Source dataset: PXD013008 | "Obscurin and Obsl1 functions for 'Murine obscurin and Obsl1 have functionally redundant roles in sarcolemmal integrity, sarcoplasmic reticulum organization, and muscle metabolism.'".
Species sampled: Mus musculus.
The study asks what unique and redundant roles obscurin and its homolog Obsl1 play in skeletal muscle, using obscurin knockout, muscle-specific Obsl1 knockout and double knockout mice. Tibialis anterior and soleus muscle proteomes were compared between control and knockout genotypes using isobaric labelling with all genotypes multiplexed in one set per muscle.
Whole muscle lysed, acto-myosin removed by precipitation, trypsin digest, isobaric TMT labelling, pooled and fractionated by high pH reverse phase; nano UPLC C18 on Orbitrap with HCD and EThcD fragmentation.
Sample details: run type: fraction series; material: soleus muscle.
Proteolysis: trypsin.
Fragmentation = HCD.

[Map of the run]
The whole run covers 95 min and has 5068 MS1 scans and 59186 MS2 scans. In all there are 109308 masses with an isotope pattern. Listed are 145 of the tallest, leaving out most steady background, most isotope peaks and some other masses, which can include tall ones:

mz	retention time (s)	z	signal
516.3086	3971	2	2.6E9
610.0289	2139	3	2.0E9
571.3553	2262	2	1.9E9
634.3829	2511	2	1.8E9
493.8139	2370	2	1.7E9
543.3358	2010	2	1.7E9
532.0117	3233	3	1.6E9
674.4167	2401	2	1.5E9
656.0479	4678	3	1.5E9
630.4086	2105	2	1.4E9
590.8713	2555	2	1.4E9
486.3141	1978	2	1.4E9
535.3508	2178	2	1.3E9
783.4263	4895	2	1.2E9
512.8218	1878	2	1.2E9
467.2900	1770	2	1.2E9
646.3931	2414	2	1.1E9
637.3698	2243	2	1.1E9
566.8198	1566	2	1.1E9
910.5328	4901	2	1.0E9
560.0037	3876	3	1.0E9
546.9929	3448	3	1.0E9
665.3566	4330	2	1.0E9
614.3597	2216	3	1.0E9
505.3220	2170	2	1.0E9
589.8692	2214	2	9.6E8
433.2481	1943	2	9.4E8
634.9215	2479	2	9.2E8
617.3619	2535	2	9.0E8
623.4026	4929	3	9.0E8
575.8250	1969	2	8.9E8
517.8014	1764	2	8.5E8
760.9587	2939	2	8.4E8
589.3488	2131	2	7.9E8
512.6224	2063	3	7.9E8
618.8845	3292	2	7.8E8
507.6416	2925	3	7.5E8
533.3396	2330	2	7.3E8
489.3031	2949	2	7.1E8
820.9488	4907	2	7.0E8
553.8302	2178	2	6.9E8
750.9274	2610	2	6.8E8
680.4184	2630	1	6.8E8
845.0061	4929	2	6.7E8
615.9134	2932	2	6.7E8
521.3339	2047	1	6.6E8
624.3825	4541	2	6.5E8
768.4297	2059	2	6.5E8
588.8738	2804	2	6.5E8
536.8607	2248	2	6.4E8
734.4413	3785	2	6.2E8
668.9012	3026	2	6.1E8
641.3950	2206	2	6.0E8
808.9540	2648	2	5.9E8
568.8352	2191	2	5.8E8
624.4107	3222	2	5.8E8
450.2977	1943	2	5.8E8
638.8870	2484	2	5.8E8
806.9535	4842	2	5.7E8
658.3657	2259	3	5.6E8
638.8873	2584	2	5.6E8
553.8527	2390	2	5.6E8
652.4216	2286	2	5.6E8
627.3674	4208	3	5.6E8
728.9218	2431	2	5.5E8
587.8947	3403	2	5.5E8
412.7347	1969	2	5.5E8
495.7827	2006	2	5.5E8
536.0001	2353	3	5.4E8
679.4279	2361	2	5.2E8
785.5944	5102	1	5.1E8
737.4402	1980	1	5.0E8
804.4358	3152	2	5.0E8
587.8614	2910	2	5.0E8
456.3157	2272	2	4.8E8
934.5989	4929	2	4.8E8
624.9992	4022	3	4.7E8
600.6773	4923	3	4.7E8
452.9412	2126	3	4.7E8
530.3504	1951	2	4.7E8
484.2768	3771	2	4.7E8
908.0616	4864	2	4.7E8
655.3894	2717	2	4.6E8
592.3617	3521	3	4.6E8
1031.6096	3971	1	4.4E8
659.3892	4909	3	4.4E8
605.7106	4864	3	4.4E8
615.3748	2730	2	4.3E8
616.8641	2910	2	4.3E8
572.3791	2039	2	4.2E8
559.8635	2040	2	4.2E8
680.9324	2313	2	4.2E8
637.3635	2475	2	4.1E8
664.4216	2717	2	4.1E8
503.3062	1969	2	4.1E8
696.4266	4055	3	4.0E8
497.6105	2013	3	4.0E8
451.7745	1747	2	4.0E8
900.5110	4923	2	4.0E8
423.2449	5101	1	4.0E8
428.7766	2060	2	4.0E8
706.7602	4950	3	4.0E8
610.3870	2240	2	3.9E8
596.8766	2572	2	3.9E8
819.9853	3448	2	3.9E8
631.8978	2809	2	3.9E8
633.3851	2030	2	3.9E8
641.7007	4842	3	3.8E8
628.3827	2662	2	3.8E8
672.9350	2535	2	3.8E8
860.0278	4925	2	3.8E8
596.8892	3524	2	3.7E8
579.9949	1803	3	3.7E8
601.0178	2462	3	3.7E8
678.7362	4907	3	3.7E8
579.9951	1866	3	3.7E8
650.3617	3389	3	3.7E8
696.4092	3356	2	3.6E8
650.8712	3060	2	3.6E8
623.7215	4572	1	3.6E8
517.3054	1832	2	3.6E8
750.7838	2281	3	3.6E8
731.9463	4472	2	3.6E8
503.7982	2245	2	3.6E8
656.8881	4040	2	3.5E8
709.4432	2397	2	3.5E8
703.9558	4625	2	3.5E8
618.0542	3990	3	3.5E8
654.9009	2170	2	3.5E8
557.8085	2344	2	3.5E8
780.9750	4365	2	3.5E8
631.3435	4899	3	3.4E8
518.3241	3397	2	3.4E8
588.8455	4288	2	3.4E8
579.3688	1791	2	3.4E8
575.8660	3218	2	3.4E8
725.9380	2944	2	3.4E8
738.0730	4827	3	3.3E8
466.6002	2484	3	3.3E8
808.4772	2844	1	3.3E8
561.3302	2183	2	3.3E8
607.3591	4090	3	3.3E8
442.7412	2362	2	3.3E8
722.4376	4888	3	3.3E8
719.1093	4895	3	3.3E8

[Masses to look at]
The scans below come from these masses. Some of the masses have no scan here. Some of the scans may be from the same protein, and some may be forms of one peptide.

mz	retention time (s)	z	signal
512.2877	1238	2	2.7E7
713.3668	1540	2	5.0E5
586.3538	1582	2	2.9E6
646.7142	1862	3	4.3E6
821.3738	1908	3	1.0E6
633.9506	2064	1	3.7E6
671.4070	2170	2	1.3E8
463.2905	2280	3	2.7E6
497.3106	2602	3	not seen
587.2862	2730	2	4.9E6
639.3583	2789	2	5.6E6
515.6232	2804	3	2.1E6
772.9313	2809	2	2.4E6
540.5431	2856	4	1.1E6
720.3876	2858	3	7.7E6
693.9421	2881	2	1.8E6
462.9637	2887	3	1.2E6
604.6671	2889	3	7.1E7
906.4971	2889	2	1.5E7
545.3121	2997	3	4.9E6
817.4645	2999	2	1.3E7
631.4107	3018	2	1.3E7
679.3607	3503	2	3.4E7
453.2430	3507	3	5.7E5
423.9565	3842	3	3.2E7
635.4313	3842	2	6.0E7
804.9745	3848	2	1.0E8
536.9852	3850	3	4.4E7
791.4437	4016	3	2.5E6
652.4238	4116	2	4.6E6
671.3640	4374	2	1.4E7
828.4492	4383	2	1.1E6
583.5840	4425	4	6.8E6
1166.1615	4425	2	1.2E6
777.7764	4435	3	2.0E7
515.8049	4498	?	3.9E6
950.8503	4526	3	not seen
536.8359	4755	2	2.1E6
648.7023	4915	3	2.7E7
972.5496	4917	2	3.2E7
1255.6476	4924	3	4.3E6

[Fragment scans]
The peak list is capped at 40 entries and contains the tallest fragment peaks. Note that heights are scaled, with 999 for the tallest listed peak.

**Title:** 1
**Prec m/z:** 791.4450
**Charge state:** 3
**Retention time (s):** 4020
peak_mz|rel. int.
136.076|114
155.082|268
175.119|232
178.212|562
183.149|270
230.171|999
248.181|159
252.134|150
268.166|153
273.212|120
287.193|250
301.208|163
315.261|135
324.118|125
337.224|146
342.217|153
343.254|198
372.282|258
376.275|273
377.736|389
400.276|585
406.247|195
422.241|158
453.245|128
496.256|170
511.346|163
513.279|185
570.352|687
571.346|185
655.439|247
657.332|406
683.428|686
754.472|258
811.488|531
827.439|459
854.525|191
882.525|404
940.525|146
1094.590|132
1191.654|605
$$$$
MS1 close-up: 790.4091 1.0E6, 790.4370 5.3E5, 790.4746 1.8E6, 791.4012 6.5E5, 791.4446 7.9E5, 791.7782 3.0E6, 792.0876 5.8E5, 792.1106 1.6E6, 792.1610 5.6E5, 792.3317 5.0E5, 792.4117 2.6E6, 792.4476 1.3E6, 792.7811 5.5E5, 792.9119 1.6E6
Putative IDs:
1. [TMT6plex]-GLP[Oxidation]GIAGALGEPGPLGISGPP[Oxidation]GAR 70%
Assignments:
  155.082 internal PG
  175.119 y1+
  230.171 intact tag
  252.134 internal PGP
  268.166 internal GPL
  287.193 b1+
  372.282 a2+
  400.276 b2+
  422.241 internal PGPLG
  496.256 y5-NH3+
  513.279 y5+
  570.352 b4+
  655.439 a5+
  657.332 y7+
  683.428 b5+
  754.472 b6+
  811.488 b7+
  827.439 y9+
  854.525 a8+
  882.525 b8+
  940.525 y10+
  1094.590 y12+
  1191.654 y13+

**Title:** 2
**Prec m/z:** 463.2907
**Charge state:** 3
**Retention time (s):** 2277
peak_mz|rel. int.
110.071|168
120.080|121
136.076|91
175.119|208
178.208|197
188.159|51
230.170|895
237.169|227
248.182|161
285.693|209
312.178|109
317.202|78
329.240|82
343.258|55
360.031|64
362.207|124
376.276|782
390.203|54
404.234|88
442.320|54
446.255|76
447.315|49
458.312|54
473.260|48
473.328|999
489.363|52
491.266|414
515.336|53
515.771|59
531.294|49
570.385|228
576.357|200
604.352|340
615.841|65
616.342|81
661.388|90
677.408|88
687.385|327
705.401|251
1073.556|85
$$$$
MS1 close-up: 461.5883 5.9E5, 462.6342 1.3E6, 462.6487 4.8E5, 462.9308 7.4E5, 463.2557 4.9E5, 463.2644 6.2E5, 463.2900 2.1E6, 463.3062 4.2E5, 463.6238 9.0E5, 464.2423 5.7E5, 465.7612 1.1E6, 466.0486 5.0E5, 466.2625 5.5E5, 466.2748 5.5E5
Putative IDs:
1. [TMT6plex]-SSSLTLPPK[TMT6plex] 99%
Assignments:
  230.170 intact tag
  237.169 y2++
  285.693 y3++
  317.202 b1+
  376.276 y1+
  404.234 b2+
  473.260 b3-H2O+
  473.328 y2+
  491.266 b3+
  570.385 y3+
  576.357 a4+
  604.352 b4+
  677.408 a5+
  687.385 b5-H2O+
  705.401 b5+

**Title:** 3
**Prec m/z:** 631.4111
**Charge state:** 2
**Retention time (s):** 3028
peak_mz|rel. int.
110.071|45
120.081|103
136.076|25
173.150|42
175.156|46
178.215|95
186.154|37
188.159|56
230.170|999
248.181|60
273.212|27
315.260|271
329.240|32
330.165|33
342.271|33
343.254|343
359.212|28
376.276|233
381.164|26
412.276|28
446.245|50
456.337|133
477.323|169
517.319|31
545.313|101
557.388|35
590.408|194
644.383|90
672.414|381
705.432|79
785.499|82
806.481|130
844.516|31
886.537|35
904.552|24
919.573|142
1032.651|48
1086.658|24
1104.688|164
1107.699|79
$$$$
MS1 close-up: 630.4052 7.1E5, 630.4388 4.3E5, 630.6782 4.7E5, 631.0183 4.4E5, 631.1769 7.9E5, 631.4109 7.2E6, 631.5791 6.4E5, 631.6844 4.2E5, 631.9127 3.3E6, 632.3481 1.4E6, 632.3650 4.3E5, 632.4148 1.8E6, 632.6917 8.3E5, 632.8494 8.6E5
Putative IDs:
1. [TMT6plex]-ILTDITK[TMT6plex] 99%
Assignments:
  230.170 intact tag
  315.260 a1+
  330.165 internal LTD
  343.254 b1+
  376.276 y1+
  456.337 b2+
  477.323 y2+
  557.388 b3+
  590.408 y3+
  672.414 b4+
  705.432 y4+
  785.499 b5+
  806.481 y5+
  886.537 b6+
  919.573 y6+

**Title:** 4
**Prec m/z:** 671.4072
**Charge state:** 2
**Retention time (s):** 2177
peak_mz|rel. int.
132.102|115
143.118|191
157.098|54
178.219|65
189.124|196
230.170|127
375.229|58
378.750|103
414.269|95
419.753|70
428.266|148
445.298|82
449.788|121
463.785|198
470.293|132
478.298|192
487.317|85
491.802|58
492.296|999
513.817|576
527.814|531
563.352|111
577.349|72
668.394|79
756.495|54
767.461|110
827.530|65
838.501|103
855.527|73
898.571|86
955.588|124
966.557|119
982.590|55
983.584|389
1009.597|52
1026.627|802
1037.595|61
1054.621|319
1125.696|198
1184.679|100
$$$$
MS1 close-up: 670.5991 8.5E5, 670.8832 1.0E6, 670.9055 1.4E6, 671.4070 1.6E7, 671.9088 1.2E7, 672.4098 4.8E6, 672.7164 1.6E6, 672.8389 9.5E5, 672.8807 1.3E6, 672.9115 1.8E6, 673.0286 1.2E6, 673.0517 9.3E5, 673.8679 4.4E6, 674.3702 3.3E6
Putative IDs:
1. [TMT6plex]-TRPTVAAGAVGL 99%
Assignments:
  132.102 y1+
  157.098 internal VG
  189.124 y2+
  230.170 intact tag
  419.753 b6-NH3++
  428.266 b6++
  463.785 b7++
  470.293 b2-NH3+
  487.317 b2+
  492.296 b8++
  527.814 b9++
  577.349 b10++
  668.394 b4-NH3+
  767.461 b5-NH3+
  827.530 a6+
  838.501 b6-NH3+
  855.527 b6+
  955.588 a8+
  966.557 b8-NH3+
  983.584 b8+
  1026.627 a9+
  1037.595 b9-NH3+
  1054.621 b9+

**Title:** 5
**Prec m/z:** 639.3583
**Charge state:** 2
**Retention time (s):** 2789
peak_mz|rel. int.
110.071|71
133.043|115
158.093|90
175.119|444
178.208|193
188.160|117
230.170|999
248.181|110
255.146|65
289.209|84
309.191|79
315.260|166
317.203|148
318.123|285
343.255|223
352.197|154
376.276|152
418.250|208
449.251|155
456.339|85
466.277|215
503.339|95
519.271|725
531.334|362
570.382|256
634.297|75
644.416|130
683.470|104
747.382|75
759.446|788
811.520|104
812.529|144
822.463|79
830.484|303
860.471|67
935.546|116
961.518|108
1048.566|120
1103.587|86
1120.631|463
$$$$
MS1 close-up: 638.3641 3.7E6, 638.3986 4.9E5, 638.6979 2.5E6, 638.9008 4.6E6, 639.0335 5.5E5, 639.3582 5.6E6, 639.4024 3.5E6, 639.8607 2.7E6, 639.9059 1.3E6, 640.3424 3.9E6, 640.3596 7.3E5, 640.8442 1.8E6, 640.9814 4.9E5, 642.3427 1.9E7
Putative IDs:
1. [TMT6plex]-STLIDALC[Carbamidomethyl]R 99%
Assignments:
  133.043 Imm-C(cam)
  158.093 y1-NH3+
  175.119 y1+
  230.170 intact tag
  289.209 a1+
  317.203 b1+
  318.123 y2-NH3+
  418.250 b2+
  503.339 a3+
  519.271 y4+
  531.334 b3+
  634.297 y5+
  644.416 b4+
  747.382 y6+
  759.446 b5+
  830.484 b6+
  860.471 y7+
  961.518 y8+
Another precursor seems to contribute: [TMT6plex]-LLNIQPPPR/2 at m/z 638.90, with b2+ 456.339, y4+ 466.277, b3+ 570.382, b4+ 683.470, b5+ 811.520

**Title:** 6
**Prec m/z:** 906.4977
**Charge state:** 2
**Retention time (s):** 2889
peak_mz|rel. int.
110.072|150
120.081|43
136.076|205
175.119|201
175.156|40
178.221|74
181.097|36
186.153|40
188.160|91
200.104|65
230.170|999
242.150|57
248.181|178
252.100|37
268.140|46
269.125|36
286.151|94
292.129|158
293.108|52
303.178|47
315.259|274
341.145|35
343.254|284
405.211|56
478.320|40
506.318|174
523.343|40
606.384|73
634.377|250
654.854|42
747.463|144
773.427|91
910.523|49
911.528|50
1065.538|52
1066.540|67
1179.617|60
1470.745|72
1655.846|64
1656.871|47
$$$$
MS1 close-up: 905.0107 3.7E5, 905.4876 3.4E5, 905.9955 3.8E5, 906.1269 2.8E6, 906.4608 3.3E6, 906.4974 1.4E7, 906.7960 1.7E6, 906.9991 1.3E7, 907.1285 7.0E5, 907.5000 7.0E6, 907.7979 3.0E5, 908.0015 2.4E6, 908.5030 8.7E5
Putative IDs:
1. [TMT6plex]-IYQIYEGTAQIQR 99%
Assignments:
  136.076 Imm-Y
  175.119 y1+
  200.104 internal AQ
  230.170 intact tag
  242.150 internal QI
  286.151 y2-NH3+
  292.129 internal YQ
  303.178 y2+
  315.259 a1+
  343.254 b1+
  405.211 internal YQI
  478.320 a2+
  506.318 b2+
  606.384 a3+
  634.377 b3+
  747.463 b4+
  773.427 y7+
  910.523 b5+
  911.528 b5+ isotope
  1065.538 y9+
  1066.540 y9+ isotope
  1179.617 b8-H2O+

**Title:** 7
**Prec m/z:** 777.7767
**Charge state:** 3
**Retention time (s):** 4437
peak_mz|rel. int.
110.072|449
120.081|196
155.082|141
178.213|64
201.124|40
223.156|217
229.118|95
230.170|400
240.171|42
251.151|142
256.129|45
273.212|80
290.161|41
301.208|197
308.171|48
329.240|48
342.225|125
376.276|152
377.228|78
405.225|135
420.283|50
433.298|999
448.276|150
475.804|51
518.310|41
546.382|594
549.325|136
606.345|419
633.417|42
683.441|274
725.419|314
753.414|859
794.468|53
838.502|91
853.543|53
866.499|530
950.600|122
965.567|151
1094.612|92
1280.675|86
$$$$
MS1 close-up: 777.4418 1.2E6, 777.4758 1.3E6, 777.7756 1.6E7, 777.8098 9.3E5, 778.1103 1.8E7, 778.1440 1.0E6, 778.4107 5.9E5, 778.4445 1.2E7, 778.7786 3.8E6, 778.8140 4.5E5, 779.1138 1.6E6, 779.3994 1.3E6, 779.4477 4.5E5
Putative IDs:
1. [TMT6plex]-AFTGFIVEADTPGIHIGK[TMT6plex] 99%
Assignments:
  110.072 Imm-H
  120.081 Imm-F
  155.082 internal PG
  201.124 internal VE-CO
  223.156 internal IH-CO
  229.118 internal VE
  230.170 intact tag
  251.151 internal IH
  256.129 internal TPG
  273.212 a1+
  301.208 b1+
  308.171 internal GIH
  342.225 y4++
  376.276 y1+
  405.225 internal PGIH
  420.283 a2+
  433.298 y2+
  448.276 b2+
  475.804 y7++
  518.310 internal PGIHI
  546.382 y3+
  549.325 b3+
  606.345 b4+
  683.441 y4+
  725.419 a5+
  753.414 b5+
  838.502 a6+
  853.543 y6+
  866.499 b6+
  950.600 y7+
  965.567 b7+
  1094.612 b8+
  1280.675 b10+

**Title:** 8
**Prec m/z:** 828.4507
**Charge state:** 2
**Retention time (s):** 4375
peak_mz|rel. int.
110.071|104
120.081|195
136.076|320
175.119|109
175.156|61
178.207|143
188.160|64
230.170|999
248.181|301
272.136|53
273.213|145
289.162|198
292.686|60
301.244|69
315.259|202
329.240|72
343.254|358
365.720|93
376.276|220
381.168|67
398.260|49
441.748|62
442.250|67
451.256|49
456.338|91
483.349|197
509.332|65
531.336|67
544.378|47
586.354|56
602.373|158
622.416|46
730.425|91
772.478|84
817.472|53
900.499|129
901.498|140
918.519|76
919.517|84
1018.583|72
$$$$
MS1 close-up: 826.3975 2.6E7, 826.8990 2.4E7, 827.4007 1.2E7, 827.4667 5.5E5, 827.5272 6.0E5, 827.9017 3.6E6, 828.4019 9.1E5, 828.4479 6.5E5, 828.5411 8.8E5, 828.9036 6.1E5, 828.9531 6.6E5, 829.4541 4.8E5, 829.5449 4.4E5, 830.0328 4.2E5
Putative IDs:
1. [TMT6plex]-LSTAQSTVLMATGF 65%
Assignments:
  120.081 Imm-F
  230.170 intact tag
  315.259 a1+
  343.254 b1+
  531.336 b3+
  602.373 b4+
  730.425 b5+
  817.472 b6+
  900.499 b7-H2O+
  901.498 b7-NH3+
  918.519 b7+
  919.517 b7+ isotope

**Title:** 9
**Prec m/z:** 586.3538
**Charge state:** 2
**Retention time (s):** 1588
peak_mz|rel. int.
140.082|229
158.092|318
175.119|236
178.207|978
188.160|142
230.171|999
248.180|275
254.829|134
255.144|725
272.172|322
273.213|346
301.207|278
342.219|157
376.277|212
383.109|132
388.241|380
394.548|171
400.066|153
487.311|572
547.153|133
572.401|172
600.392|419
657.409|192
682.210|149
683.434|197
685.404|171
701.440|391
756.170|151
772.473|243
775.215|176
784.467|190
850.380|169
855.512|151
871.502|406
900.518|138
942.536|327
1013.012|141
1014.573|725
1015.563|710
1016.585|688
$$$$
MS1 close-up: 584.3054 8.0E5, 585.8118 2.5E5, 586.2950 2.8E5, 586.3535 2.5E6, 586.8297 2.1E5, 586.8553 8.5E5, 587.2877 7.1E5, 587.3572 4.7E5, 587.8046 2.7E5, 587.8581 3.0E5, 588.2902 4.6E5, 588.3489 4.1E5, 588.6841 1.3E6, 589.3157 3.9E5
Putative IDs:
1. [TMT6plex]-ASVLTAQPR 99%
Assignments:
  158.092 y1-NH3+
  175.119 y1+
  230.171 intact tag
  255.144 y2-NH3+
  272.172 y2+
  273.213 a1+
  301.207 b1+
  388.241 b2+
  487.311 b3+
  572.401 a4+
  600.392 b4+
  683.434 b5-H2O+
  685.404 y6+
  701.440 b5+
  772.473 b6+
  784.467 y7+
  871.502 y8+

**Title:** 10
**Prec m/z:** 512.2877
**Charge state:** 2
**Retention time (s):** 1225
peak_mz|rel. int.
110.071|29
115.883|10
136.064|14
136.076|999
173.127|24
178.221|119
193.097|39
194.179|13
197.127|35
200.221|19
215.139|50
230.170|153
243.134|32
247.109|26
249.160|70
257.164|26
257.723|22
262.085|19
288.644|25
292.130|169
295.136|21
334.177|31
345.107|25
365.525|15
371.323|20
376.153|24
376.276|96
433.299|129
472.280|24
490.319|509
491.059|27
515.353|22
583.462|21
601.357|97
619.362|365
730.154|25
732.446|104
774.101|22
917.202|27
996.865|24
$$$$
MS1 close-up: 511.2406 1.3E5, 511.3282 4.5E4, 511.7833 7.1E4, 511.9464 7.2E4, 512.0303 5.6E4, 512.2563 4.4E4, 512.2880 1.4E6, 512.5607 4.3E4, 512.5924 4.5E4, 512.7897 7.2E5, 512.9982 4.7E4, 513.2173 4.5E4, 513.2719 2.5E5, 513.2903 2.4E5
Putative IDs:
1. [Acetyl]-LSGSFNK[TMT6plex] 35%
Assignments:
  215.139 a2+
  230.170 intact tag
  243.134 b2+
  376.276 y1+
  490.319 y2+

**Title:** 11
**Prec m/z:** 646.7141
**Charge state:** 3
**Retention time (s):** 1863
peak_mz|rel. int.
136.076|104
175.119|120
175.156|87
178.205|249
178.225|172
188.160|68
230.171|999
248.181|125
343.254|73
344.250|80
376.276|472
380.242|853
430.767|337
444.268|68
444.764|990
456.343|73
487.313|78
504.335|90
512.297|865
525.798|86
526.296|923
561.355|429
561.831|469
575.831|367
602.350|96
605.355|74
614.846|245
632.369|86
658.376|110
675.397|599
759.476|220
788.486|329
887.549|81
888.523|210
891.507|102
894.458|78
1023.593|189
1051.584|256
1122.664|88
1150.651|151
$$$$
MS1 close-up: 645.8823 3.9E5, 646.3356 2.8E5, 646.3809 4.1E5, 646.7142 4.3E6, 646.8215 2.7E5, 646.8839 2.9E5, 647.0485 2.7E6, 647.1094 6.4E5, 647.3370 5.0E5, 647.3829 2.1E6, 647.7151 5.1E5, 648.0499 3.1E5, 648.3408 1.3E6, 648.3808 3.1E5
Putative IDs:
1. [TMT6plex]-K[TMT6plex]GDEYVINGQK[TMT6plex] 99%
Assignments:
  136.076 Imm-Y
  230.171 intact tag
  376.276 y1+
  380.242 b3++
  444.764 b4++
  487.313 y2-NH3+
  504.335 y2+
  526.296 b5++
  561.355 y3+
  575.831 b6++
  632.369 b7++
  658.376 y4-NH3+
  675.397 y4+
  759.476 b3+
  788.486 y5+
  887.549 y6+
  888.523 b4+
  1023.593 a5+
  1051.584 b5+
  1150.651 b6+

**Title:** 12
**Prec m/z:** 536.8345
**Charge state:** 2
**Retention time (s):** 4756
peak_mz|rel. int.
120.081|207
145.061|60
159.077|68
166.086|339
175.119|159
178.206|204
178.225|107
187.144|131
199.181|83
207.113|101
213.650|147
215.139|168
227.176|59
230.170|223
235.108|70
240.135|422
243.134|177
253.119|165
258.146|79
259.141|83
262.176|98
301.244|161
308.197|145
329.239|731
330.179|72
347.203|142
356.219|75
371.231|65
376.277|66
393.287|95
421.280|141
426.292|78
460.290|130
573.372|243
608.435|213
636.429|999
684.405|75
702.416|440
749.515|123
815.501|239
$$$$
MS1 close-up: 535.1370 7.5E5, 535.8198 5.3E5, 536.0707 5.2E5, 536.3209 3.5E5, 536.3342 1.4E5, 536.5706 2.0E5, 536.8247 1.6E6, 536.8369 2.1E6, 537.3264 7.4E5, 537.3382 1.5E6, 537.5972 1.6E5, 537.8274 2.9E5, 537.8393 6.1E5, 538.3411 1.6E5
Putative IDs:
1. [TMT6plex]-VPPLIASF 99%
Assignments:
  120.081 Imm-F
  166.086 y1+
  230.170 intact tag
  235.108 y2-H2O+
  253.119 y2+
  301.244 a1+
  308.197 internal PPL
  329.239 b1+
  421.280 internal PPLI
  426.292 b2+
  608.435 a4+
  636.429 b4+
  749.515 b5+

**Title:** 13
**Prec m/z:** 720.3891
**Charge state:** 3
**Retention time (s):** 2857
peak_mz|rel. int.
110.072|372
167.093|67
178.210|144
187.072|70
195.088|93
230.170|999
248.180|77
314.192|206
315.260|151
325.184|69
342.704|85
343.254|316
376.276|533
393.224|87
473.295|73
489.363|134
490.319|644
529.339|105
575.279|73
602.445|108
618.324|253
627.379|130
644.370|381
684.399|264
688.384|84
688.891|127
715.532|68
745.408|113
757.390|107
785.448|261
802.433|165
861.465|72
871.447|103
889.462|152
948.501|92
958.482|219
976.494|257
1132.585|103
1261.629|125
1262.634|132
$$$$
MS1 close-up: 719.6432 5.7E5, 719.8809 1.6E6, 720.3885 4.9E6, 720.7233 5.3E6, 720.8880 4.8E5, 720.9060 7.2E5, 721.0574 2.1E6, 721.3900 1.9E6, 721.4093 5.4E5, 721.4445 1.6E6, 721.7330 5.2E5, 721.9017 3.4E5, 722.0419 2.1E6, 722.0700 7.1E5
Putative IDs:
1. [TMT6plex]-LWDTGSSVGEITGHNK[TMT6plex] 99%
Assignments:
  110.072 Imm-H
  167.093 internal GH-CO
  187.072 internal GE
  195.088 internal GH
  230.170 intact tag
  314.192 y3++
  315.260 a1+
  342.704 y4++
  343.254 b1+
  376.276 y1+
  393.224 y5++
  473.295 y2-NH3+
  490.319 y2+
  529.339 b2+
  627.379 y3+
  684.399 y4+
  745.408 b4+
  785.448 y5+
  802.433 b5+
  861.465 a6+
  871.447 b6-H2O+
  889.462 b6+
  948.501 a7+
  958.482 b7-H2O+
  976.494 b7+
  1132.585 b9+
  1261.629 b10+
  1262.634 b10+ isotope

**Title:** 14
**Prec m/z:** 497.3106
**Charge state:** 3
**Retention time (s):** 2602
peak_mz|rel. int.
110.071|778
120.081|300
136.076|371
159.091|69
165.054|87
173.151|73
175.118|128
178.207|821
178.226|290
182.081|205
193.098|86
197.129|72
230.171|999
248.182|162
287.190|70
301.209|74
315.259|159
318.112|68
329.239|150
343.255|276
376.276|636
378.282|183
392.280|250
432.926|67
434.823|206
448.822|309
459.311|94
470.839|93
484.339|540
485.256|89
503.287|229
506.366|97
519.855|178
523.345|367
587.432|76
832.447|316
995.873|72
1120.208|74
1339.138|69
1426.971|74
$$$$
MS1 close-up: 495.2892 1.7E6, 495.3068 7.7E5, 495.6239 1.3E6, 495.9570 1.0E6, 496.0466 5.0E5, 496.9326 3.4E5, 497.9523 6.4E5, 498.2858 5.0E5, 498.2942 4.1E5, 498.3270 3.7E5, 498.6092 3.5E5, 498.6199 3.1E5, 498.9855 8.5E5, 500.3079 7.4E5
Putative IDs: unknown

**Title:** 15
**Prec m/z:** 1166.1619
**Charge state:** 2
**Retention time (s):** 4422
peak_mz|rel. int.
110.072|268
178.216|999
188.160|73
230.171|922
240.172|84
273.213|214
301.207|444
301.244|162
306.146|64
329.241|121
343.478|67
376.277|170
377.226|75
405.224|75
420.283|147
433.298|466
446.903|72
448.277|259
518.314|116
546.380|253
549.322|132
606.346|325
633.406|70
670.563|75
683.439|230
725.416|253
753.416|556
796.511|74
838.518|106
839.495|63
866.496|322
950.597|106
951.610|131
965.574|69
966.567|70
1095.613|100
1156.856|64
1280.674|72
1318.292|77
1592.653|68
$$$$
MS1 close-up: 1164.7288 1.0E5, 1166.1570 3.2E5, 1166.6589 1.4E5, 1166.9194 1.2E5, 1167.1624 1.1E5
The same neutral mass as scan 7, in a different charge state and at about the same time. Shared peaks include that scan's b6+, b7+, b10+, y1+, y2+, y3+, y4+ and y7+.
Putative IDs:
1. [TMT6plex]-AFTGFIVEADTPGIHIGK[TMT6plex] 99%
Assignments:
  110.072 Imm-H
  230.171 intact tag
  273.213 a1+
  301.207 b1+
  306.146 internal FTG
  376.277 y1+
  405.224 internal PGIH
  420.283 a2+
  433.298 y2+
  448.277 b2+
  546.380 y3+
  549.322 b3+
  606.346 b4+
  683.439 y4+
  725.416 a5+
  753.416 b5+
  866.496 b6+
  950.597 y7+
  965.574 b7+
  1280.674 b10+

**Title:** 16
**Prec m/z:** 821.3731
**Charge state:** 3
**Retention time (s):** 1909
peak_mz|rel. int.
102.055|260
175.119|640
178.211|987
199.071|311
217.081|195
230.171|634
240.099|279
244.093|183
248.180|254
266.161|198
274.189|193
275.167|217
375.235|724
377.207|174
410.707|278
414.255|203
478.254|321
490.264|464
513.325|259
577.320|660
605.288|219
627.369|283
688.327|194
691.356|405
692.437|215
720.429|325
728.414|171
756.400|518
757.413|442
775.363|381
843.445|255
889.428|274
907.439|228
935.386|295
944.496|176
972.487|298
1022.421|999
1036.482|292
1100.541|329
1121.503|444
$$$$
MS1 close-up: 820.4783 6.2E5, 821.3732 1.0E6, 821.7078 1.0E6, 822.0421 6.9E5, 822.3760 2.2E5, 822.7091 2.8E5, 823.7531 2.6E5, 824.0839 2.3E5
Putative IDs:
1. [TMT6plex]-M[Oxidation]TVNESEQLVSC[Carbamidomethyl]SM[Oxidation]DDTVR 99%
Assignments:
  102.055 Imm-E
  175.119 y1+
  230.171 intact tag
  274.189 y2+
  375.235 y3+
  377.207 b1+
  414.255 b2-CH4SO+
  478.254 b2+
  490.264 y4+
  513.325 b3-CH4SO+
  577.320 b3+
  605.288 y5+
  627.369 b4-CH4SO+
  688.327 y6-CH4SO+
  775.363 y7-CH4SO+
  843.445 b6-CH4SO+
  889.428 b6-H2O+
  907.439 b6+
  935.386 y8-CH4SO+
  972.487 b7-CH4SO+
  1022.421 y9-CH4SO+
  1036.482 b7+
  1100.541 b8-CH4SO+

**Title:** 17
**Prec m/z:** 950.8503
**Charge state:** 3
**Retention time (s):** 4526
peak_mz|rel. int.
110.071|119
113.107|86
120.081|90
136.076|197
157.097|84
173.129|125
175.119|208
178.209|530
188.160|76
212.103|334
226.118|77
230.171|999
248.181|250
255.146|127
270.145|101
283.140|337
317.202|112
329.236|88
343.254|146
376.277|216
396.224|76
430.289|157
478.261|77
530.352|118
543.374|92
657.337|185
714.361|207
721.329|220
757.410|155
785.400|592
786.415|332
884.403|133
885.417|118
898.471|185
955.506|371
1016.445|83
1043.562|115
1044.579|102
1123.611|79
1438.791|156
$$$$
Putative IDs:
1. [TMT6plex]-GPSADGALGVSISAPGGAIASVPNWTLR 90%
Assignments:
  175.119 y1+
  212.103 internal PGG
  226.118 internal APG
  230.171 intact tag
  283.140 internal APGG
  396.224 internal PGGAI
  478.261 y8-NH3++
  657.337 b5+
  714.361 b6+
  785.400 b7+
  786.415 y6+
  898.471 b8+
  955.506 b9+
  1043.562 y9+
  1123.611 b11-H2O+
  1438.791 y14+

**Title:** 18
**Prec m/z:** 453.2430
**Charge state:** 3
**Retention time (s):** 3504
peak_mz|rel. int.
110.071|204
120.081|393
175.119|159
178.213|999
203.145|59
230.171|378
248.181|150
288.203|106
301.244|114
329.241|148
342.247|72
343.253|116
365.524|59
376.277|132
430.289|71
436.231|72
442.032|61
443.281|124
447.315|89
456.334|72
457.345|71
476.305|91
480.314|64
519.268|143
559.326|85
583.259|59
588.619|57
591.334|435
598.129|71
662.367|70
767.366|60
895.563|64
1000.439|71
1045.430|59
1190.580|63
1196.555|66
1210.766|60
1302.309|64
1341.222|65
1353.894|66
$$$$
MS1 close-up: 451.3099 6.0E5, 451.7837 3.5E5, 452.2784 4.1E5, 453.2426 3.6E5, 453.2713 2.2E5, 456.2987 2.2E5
Putative IDs:
1. [TMT6plex]-VFDAIM[Oxidation]NFR 99%
Assignments:
  120.081 Imm-F
  175.119 y1+
  230.171 intact tag
  301.244 a1+
  329.241 b1+
  436.231 y3+
  476.305 b2+
  519.268 y4-CH4SO+
  583.259 y4+
  591.334 b3+
  662.367 b4+

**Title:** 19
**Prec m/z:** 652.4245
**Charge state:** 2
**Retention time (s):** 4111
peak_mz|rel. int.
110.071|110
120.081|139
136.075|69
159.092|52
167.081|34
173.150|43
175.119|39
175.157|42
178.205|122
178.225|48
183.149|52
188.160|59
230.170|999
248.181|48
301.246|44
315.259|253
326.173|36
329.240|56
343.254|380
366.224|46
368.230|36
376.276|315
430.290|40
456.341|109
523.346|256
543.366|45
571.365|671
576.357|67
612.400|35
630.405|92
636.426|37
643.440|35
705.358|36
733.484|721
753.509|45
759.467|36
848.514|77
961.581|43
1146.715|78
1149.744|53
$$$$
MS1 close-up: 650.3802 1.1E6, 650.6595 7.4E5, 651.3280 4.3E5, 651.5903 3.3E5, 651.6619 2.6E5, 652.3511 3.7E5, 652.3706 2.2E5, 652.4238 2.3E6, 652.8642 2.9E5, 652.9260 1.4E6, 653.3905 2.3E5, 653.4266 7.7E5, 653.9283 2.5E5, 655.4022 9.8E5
Putative IDs:
1. [TMT6plex]-ILDPIFK[TMT6plex] 99%
Assignments:
  120.081 Imm-F
  230.170 intact tag
  315.259 a1+
  326.173 internal LDP
  343.254 b1+
  376.276 y1+
  456.341 b2+
  523.346 y2+
  543.366 a3+
  571.365 b3+
  636.426 y3+
  733.484 y4+
  848.514 y5+
  961.581 y6+

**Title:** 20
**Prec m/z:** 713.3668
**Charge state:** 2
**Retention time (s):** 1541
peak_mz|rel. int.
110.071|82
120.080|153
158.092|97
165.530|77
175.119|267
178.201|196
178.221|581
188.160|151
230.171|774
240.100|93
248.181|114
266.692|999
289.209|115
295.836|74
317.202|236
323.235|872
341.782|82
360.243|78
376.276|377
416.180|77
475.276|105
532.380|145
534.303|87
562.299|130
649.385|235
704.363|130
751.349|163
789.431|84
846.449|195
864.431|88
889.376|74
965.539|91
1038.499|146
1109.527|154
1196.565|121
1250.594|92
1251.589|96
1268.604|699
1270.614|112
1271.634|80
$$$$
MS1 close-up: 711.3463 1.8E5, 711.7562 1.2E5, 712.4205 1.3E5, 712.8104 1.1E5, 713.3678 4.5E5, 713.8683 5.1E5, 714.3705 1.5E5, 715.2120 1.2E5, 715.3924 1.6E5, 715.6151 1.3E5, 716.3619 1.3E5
Putative IDs:
1. [TMT6plex]-SASSLGGGFGGGSR 99%
Assignments:
  120.080 Imm-F
  158.092 y1-NH3+
  175.119 y1+
  230.171 intact tag
  289.209 a1+
  317.202 b1+
  360.243 a2+
  475.276 b3+
  562.299 b4+
  704.363 precursor-H2O++
  751.349 y9+
  789.431 b7+
  846.449 b8+
  864.431 y10+
  1038.499 y12+
  1109.527 y13+

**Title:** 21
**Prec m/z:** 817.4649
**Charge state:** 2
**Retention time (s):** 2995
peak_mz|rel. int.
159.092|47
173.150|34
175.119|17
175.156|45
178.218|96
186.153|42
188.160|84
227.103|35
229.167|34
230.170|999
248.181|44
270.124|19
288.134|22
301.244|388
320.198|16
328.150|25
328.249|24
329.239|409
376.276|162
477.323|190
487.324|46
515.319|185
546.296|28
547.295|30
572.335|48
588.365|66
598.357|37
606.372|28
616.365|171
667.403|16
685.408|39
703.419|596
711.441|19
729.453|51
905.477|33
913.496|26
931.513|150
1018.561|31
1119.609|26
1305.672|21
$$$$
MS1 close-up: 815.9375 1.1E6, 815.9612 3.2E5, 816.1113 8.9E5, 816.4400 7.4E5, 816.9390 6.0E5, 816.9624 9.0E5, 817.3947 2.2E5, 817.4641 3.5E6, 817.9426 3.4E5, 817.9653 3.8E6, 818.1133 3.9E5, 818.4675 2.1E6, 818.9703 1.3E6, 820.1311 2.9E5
Putative IDs:
1. [TMT6plex]-VWTLSDPETK[TMT6plex] 99%
Assignments:
  159.092 Imm-W
  227.103 internal PE
  230.170 intact tag
  270.124 internal WT-H2O
  288.134 internal WT
  301.244 a1+
  328.150 internal PET
  329.239 b1+
  376.276 y1+
  477.323 y2+
  487.324 a2+
  515.319 b2+
  588.365 a3+
  598.357 b3-H2O+
  606.372 y3+
  616.365 b3+
  685.408 y4-H2O+
  703.419 y4+
  711.441 b4-H2O+
  729.453 b4+
  905.477 y6+
  913.496 b6-H2O+
  931.513 b6+
  1018.561 y7+
  1119.609 y8+

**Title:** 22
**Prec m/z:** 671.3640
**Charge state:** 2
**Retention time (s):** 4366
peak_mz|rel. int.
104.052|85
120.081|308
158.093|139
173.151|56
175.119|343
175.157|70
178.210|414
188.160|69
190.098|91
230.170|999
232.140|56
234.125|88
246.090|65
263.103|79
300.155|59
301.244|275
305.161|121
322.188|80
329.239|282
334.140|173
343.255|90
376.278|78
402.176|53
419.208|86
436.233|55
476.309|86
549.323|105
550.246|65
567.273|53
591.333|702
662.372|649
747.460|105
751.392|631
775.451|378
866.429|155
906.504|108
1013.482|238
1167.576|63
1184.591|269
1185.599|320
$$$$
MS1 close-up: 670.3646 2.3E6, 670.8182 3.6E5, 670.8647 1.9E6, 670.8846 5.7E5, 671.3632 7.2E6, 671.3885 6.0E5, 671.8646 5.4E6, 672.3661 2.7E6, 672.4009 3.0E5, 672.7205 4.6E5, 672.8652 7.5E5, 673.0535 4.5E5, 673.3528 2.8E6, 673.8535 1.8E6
Against scan 18, this peptide measures about 15.99 Da lighter. Recurring here: that scan's b1+, b2+, b3+, b4+, y1+ and y3+. Moved by the same mass: scan 18's y4+ to 567.273.
Putative IDs:
1. [TMT6plex]-VFDAIMNFR 99%
Assignments:
  104.052 Imm-M
  120.081 Imm-F
  158.093 y1-NH3+
  175.119 y1+
  230.170 intact tag
  246.090 internal MN
  263.103 internal FD
  300.155 internal DAI
  301.244 a1+
  305.161 y2-NH3+
  322.188 y2+
  329.239 b1+
  334.140 internal FDA
  419.208 y3-NH3+
  436.233 y3+
  476.309 b2+
  550.246 y4-NH3+
  567.273 y4+
  591.333 b3+
  662.372 b4+
  747.460 a5+
  751.392 y6+
  775.451 b5+
  866.429 y7+
  906.504 b6+
  1013.482 y8+

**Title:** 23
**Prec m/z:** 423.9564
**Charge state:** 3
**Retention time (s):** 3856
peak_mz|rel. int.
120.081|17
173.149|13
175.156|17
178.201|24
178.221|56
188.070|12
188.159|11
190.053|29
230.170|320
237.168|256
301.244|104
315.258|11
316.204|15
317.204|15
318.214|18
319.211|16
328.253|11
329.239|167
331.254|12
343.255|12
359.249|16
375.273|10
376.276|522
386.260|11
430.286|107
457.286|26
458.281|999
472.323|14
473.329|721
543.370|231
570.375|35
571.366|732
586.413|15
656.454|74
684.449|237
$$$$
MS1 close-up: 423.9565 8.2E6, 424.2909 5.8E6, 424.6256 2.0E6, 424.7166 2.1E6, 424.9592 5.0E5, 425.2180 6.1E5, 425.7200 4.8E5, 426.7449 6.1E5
Putative IDs:
1. [TMT6plex]-VELLLPK[TMT6plex] 98%
Assignments:
  230.170 intact tag
  237.168 y2++
  301.244 a1+
  329.239 b1+
  359.249 y1-NH3+
  376.276 y1+
  430.286 a2+
  458.281 b2+
  473.329 y2+
  543.370 a3+
  571.366 b3+
  586.413 y3+
  656.454 a4+
  684.449 b4+

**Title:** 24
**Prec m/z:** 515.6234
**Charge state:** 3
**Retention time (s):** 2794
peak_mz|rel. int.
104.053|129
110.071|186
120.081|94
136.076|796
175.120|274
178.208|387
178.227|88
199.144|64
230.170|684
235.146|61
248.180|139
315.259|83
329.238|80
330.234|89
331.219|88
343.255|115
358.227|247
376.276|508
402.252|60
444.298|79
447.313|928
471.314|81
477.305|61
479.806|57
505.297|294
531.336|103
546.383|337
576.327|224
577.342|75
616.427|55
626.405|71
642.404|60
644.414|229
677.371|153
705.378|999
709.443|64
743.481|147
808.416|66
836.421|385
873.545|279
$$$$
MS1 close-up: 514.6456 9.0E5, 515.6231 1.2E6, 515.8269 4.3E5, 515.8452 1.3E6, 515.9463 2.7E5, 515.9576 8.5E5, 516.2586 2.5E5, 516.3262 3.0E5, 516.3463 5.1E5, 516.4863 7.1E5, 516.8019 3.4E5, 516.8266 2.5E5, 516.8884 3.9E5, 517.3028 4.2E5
Putative IDs:
1. [TMT6plex]-QFAEMYVAK[TMT6plex] 99%
Assignments:
  104.053 Imm-M
  120.081 Imm-F
  136.076 Imm-Y
  230.170 intact tag
  330.234 a1+
  358.227 b1+
  376.276 y1+
  447.313 y2+
  477.305 a2+
  505.297 b2+
  546.383 y3+
  576.327 b3+
  705.378 b4+
  709.443 y4+
  808.416 a5+
  836.421 b5+

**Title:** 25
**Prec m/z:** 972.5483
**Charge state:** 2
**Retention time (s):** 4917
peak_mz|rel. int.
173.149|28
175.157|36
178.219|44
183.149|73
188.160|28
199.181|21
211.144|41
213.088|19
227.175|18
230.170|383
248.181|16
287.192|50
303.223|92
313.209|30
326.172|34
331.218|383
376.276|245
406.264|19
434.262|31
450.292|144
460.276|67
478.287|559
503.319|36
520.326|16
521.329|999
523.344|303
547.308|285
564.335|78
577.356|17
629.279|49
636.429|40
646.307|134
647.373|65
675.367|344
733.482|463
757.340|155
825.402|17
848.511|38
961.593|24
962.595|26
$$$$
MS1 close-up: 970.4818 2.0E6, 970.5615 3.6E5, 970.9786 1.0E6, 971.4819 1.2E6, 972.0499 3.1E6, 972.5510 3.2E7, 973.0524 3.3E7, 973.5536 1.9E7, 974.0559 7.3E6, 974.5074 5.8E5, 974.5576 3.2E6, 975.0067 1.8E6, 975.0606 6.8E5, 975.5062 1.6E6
Compared with scan 19, this peptide measures about 640.25 Da heavier. The peaks in common include scan 19's y1+, y2+, y3+, y4+, y5+ and y6+.
Putative IDs:
1. [TMT6plex]-TFC[Trioxidation]QLILDPIFK[TMT6plex] 90%
Assignments:
  183.149 internal PI-CO
  199.181 internal LI-CO
  211.144 internal PI
  213.088 internal DP
  227.175 internal LI
  230.170 intact tag
  303.223 a1+
  326.172 internal LDP
  331.218 b1+
  376.276 y1+
  450.292 a2+
  460.276 b2-H2O+
  478.287 b2+
  523.344 y2+
  629.279 b3+
  636.429 y3+
  733.482 y4+
  757.340 b4+
  848.511 y5+
  961.593 y6+
  962.595 y6+ isotope

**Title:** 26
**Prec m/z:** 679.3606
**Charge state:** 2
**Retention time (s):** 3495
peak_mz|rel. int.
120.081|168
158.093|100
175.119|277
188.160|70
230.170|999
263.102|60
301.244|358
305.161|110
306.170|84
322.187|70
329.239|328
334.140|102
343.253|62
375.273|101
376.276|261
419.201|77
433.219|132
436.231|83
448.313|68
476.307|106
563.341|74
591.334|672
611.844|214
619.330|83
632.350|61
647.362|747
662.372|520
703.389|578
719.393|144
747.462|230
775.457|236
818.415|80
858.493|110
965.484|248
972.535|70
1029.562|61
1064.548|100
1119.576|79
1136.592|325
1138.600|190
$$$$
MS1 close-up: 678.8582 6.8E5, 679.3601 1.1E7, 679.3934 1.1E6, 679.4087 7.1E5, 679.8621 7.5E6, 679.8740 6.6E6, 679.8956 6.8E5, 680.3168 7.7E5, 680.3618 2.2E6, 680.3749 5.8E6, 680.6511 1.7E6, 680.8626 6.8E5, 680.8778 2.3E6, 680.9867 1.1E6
The same neutral mass as scan 18, in a different charge state and at about the same time. Recurring here: that scan's b1+, b2+, b3+, b4+, y1+ and y3+.
Putative IDs:
1. [TMT6plex]-VFDAIM[Oxidation]NFR 99%
Assignments:
  120.081 Imm-F
  158.093 y1-NH3+
  175.119 y1+
  230.170 intact tag
  301.244 a1+
  305.161 y2-NH3+
  322.187 y2+
  329.239 b1+
  334.140 internal FDA
  419.201 y3-NH3+
  436.231 y3+
  448.313 a2+
  476.307 b2+
  563.341 a3+
  591.334 b3+
  632.350 y5-CH4SO+
  647.362 precursor-CH4SO++
  662.372 b4+
  703.389 y6-CH4SO+
  747.462 a5+
  775.457 b5+
  818.415 y7-CH4SO+
  858.493 b6-CH4SO+
  965.484 y8-CH4SO+
  972.535 b7-CH4SO+

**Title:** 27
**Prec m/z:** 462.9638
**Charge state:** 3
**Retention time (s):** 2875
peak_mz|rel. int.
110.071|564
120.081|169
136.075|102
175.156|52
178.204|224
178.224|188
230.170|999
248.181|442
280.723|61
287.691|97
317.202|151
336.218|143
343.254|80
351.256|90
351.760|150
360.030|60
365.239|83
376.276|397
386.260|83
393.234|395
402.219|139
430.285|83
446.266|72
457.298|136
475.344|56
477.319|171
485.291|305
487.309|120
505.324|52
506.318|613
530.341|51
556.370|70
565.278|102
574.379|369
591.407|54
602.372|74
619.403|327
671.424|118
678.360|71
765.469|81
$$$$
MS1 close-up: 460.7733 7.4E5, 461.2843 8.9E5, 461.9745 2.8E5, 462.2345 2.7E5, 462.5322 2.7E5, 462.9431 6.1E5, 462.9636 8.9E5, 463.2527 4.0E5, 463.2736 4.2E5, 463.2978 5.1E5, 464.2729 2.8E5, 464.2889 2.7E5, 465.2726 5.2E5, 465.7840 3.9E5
Putative IDs:
1. [TMT6plex]-YLIPPPTK[TMT6plex] 99%
Assignments:
  136.075 Imm-Y
  230.170 intact tag
  287.691 y3++
  336.218 y4++
  365.239 a1+
  376.276 y1+
  393.234 b1+
  477.319 y2+
  506.318 b2+
  556.370 y3-H2O+
  574.379 y3+
  591.407 a3+
  619.403 b3+
  671.424 y4+

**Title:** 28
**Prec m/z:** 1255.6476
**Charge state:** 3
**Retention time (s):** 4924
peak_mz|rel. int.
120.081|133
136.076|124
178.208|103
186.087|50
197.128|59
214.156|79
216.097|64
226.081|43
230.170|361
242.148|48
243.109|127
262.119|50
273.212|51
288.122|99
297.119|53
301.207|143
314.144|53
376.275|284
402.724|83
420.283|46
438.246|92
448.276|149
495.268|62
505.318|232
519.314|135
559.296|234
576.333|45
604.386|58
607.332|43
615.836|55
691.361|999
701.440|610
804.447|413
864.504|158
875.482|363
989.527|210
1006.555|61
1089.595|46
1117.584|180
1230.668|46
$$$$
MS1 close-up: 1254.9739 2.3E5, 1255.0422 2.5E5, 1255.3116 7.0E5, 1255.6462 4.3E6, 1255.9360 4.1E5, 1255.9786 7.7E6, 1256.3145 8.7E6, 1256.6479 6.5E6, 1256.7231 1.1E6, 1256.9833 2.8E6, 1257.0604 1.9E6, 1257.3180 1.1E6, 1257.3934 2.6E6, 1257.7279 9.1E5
Putative IDs:
1. [TMT6plex]-AFAGDIANQLATDAVQIFGGYGFNTEYPVEK[TMT6plex] 99%
Assignments:
  120.081 Imm-F
  136.076 Imm-Y
  186.087 internal AN
  197.128 internal PV
  214.156 internal QL-CO
  216.097 internal NT
  230.170 intact tag
  242.148 internal QL
  243.109 internal NQ
  262.119 internal FN
  273.212 a1+
  288.122 internal ATD
  301.207 b1+
  314.144 internal ANQ
  376.275 y1+
  420.283 a2+
  448.276 b2+
  505.318 y2+
  519.314 b3+
  576.333 b4+
  604.386 y3+
  691.361 b5+
  701.440 y4+
  804.447 b6+
  864.504 y5+
  875.482 b7+
  989.527 b8+
  1089.595 a9+
  1117.584 b9+
  1230.668 b10+

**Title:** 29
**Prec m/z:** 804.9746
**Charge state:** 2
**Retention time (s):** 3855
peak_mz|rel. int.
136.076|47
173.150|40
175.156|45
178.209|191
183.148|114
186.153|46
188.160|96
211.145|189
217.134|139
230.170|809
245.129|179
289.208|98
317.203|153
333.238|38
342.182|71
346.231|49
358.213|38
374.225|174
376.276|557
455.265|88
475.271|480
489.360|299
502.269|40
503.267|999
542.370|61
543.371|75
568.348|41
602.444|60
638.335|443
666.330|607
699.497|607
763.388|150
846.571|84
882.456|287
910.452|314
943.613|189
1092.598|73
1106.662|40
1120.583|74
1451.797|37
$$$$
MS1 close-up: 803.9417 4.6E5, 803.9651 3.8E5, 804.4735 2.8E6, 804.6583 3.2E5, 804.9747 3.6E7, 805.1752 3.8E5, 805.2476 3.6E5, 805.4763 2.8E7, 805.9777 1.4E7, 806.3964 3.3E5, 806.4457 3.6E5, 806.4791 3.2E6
Putative IDs:
1. [TMT6plex]-SGEYPFPLIK[TMT6plex] 99%
Assignments:
  136.076 Imm-Y
  183.148 internal PL-CO
  211.145 internal PL
  217.134 internal PF-CO
  230.170 intact tag
  245.129 internal PF
  289.208 a1+
  317.203 b1+
  342.182 internal PFP
  346.231 a2+
  358.213 internal FPL
  374.225 b2+
  376.276 y1+
  455.265 internal PFPL
  475.271 a3+
  489.360 y2+
  503.267 b3+
  568.348 internal PFPLI
  602.444 y3+
  638.335 a4+
  666.330 b4+
  699.497 y4+
  763.388 b5+
  846.571 y5+
  882.456 a6+
  910.452 b6+
  943.613 y6+
  1092.598 a8+
  1120.583 b8+

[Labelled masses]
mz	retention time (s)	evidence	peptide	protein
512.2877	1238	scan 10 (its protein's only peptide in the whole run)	[Acetyl]-LSGSFNK[TMT6plex] (only a guess)	Traj4, if the peptide is right (rests on one peptide)
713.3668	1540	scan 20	[TMT6plex]-SASSLGGGFGGGSR	KRT9 of Homo sapiens (or a close relative), a contaminant
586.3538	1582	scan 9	[TMT6plex]-ASVLTAQPR	Eef2
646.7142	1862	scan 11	[TMT6plex]-K[TMT6plex]GDEYVINGQK[TMT6plex]	Acadm
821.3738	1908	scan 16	[TMT6plex]-M[Oxidation]TVNESEQLVSC[Carbamidomethyl]SM[Oxidation]DDTVR	Wdr1
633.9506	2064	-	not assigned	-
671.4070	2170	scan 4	[TMT6plex]-TRPTVAAGAVGL	Acadm
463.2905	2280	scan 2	[TMT6plex]-SSSLTLPPK[TMT6plex]	Tpp2
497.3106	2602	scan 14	not assigned	-
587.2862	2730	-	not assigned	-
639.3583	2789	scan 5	[TMT6plex]-STLIDALC[Carbamidomethyl]R	Tpp2
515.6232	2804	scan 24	[TMT6plex]-QFAEMYVAK[TMT6plex]	Eef2
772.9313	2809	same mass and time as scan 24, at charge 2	[TMT6plex]-QFAEMYVAK[TMT6plex]	Eef2
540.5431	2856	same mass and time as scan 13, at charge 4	[TMT6plex]-LWDTGSSVGEITGHNK[TMT6plex]	Wdr1
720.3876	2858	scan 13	[TMT6plex]-LWDTGSSVGEITGHNK[TMT6plex]	Wdr1
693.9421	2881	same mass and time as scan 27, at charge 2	[TMT6plex]-YLIPPPTK[TMT6plex]	Tpp2
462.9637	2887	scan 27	[TMT6plex]-YLIPPPTK[TMT6plex]	Tpp2
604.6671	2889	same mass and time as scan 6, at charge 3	[TMT6plex]-IYQIYEGTAQIQR	Acadm
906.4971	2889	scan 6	[TMT6plex]-IYQIYEGTAQIQR	Acadm
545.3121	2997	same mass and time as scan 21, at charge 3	[TMT6plex]-VWTLSDPETK[TMT6plex]	Wdr1
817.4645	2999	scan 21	[TMT6plex]-VWTLSDPETK[TMT6plex]	Wdr1
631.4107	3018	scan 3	[TMT6plex]-ILTDITK[TMT6plex]	Eef2
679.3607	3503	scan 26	[TMT6plex]-VFDAIM[Oxidation]NFR	Eef2
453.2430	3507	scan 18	[TMT6plex]-VFDAIM[Oxidation]NFR	Eef2
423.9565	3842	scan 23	[TMT6plex]-VELLLPK[TMT6plex]	Mpc2 (or a close relative)
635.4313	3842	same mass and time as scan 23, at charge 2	[TMT6plex]-VELLLPK[TMT6plex]	Mpc2 (or a close relative)
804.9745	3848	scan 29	[TMT6plex]-SGEYPFPLIK[TMT6plex]	Acadm
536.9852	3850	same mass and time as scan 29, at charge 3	[TMT6plex]-SGEYPFPLIK[TMT6plex]	Acadm
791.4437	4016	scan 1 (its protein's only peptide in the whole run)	[TMT6plex]-GLP[Oxidation]GIAGALGEPGPLGISGPP[Oxidation]GAR (uncertain)	Col1a2, if the peptide is right (rests on one peptide)
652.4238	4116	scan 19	[TMT6plex]-ILDPIFK[TMT6plex]	Eef2
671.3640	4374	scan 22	[TMT6plex]-VFDAIMNFR	Eef2
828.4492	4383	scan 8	[TMT6plex]-LSTAQSTVLMATGF (uncertain)	Mpc2, if the peptide is right
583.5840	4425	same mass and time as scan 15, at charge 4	[TMT6plex]-AFTGFIVEADTPGIHIGK[TMT6plex]	Acadm
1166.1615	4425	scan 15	[TMT6plex]-AFTGFIVEADTPGIHIGK[TMT6plex]	Acadm
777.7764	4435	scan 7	[TMT6plex]-AFTGFIVEADTPGIHIGK[TMT6plex]	Acadm
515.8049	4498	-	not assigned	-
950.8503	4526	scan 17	[TMT6plex]-GPSADGALGVSISAPGGAIASVPNWTLR	Tpp2
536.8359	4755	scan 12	[TMT6plex]-VPPLIASF	Gsto1
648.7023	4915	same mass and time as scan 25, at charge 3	[TMT6plex]-TFC[Trioxidation]QLILDPIFK[TMT6plex]	Eef2
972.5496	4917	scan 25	[TMT6plex]-TFC[Trioxidation]QLILDPIFK[TMT6plex]	Eef2
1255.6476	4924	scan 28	[TMT6plex]-AFAGDIANQLATDAVQIFGGYGFNTEYPVEK[TMT6plex]	Acadm

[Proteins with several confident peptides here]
- Scans 2, 5, 17 and 27: 4 peptides of Tripeptidyl-peptidase 2 (Tpp2, Q64514). These scans cover residues 413-440, 936-944, 1005-1012 and 1131-1139 of its 1262 residues.
- Scans 3, 9, 18, 19, 22, 24, 25 and 26: 6 peptides of Elongation factor 2 (Eef2, P58252). These scans cover residues 227-235, 288-308, 661-667 and 731-739 of its 858 residues.
- Scans 4, 6, 7, 11, 15, 28 and 29: 6 peptides of Medium-chain specific acyl-CoA dehydrogenase, mitochondrial (Acadm, P45952). These scans cover residues 70-79, 179-189, 218-235, 280-291, 359-389 and 396-408 of its 421 residues.
- Scans 13, 16 and 21: 3 peptides of WD repeat-containing protein 1 (Wdr1, O88342). These scans cover residues 132-147, 371-389 and 558-567 of its 606 residues.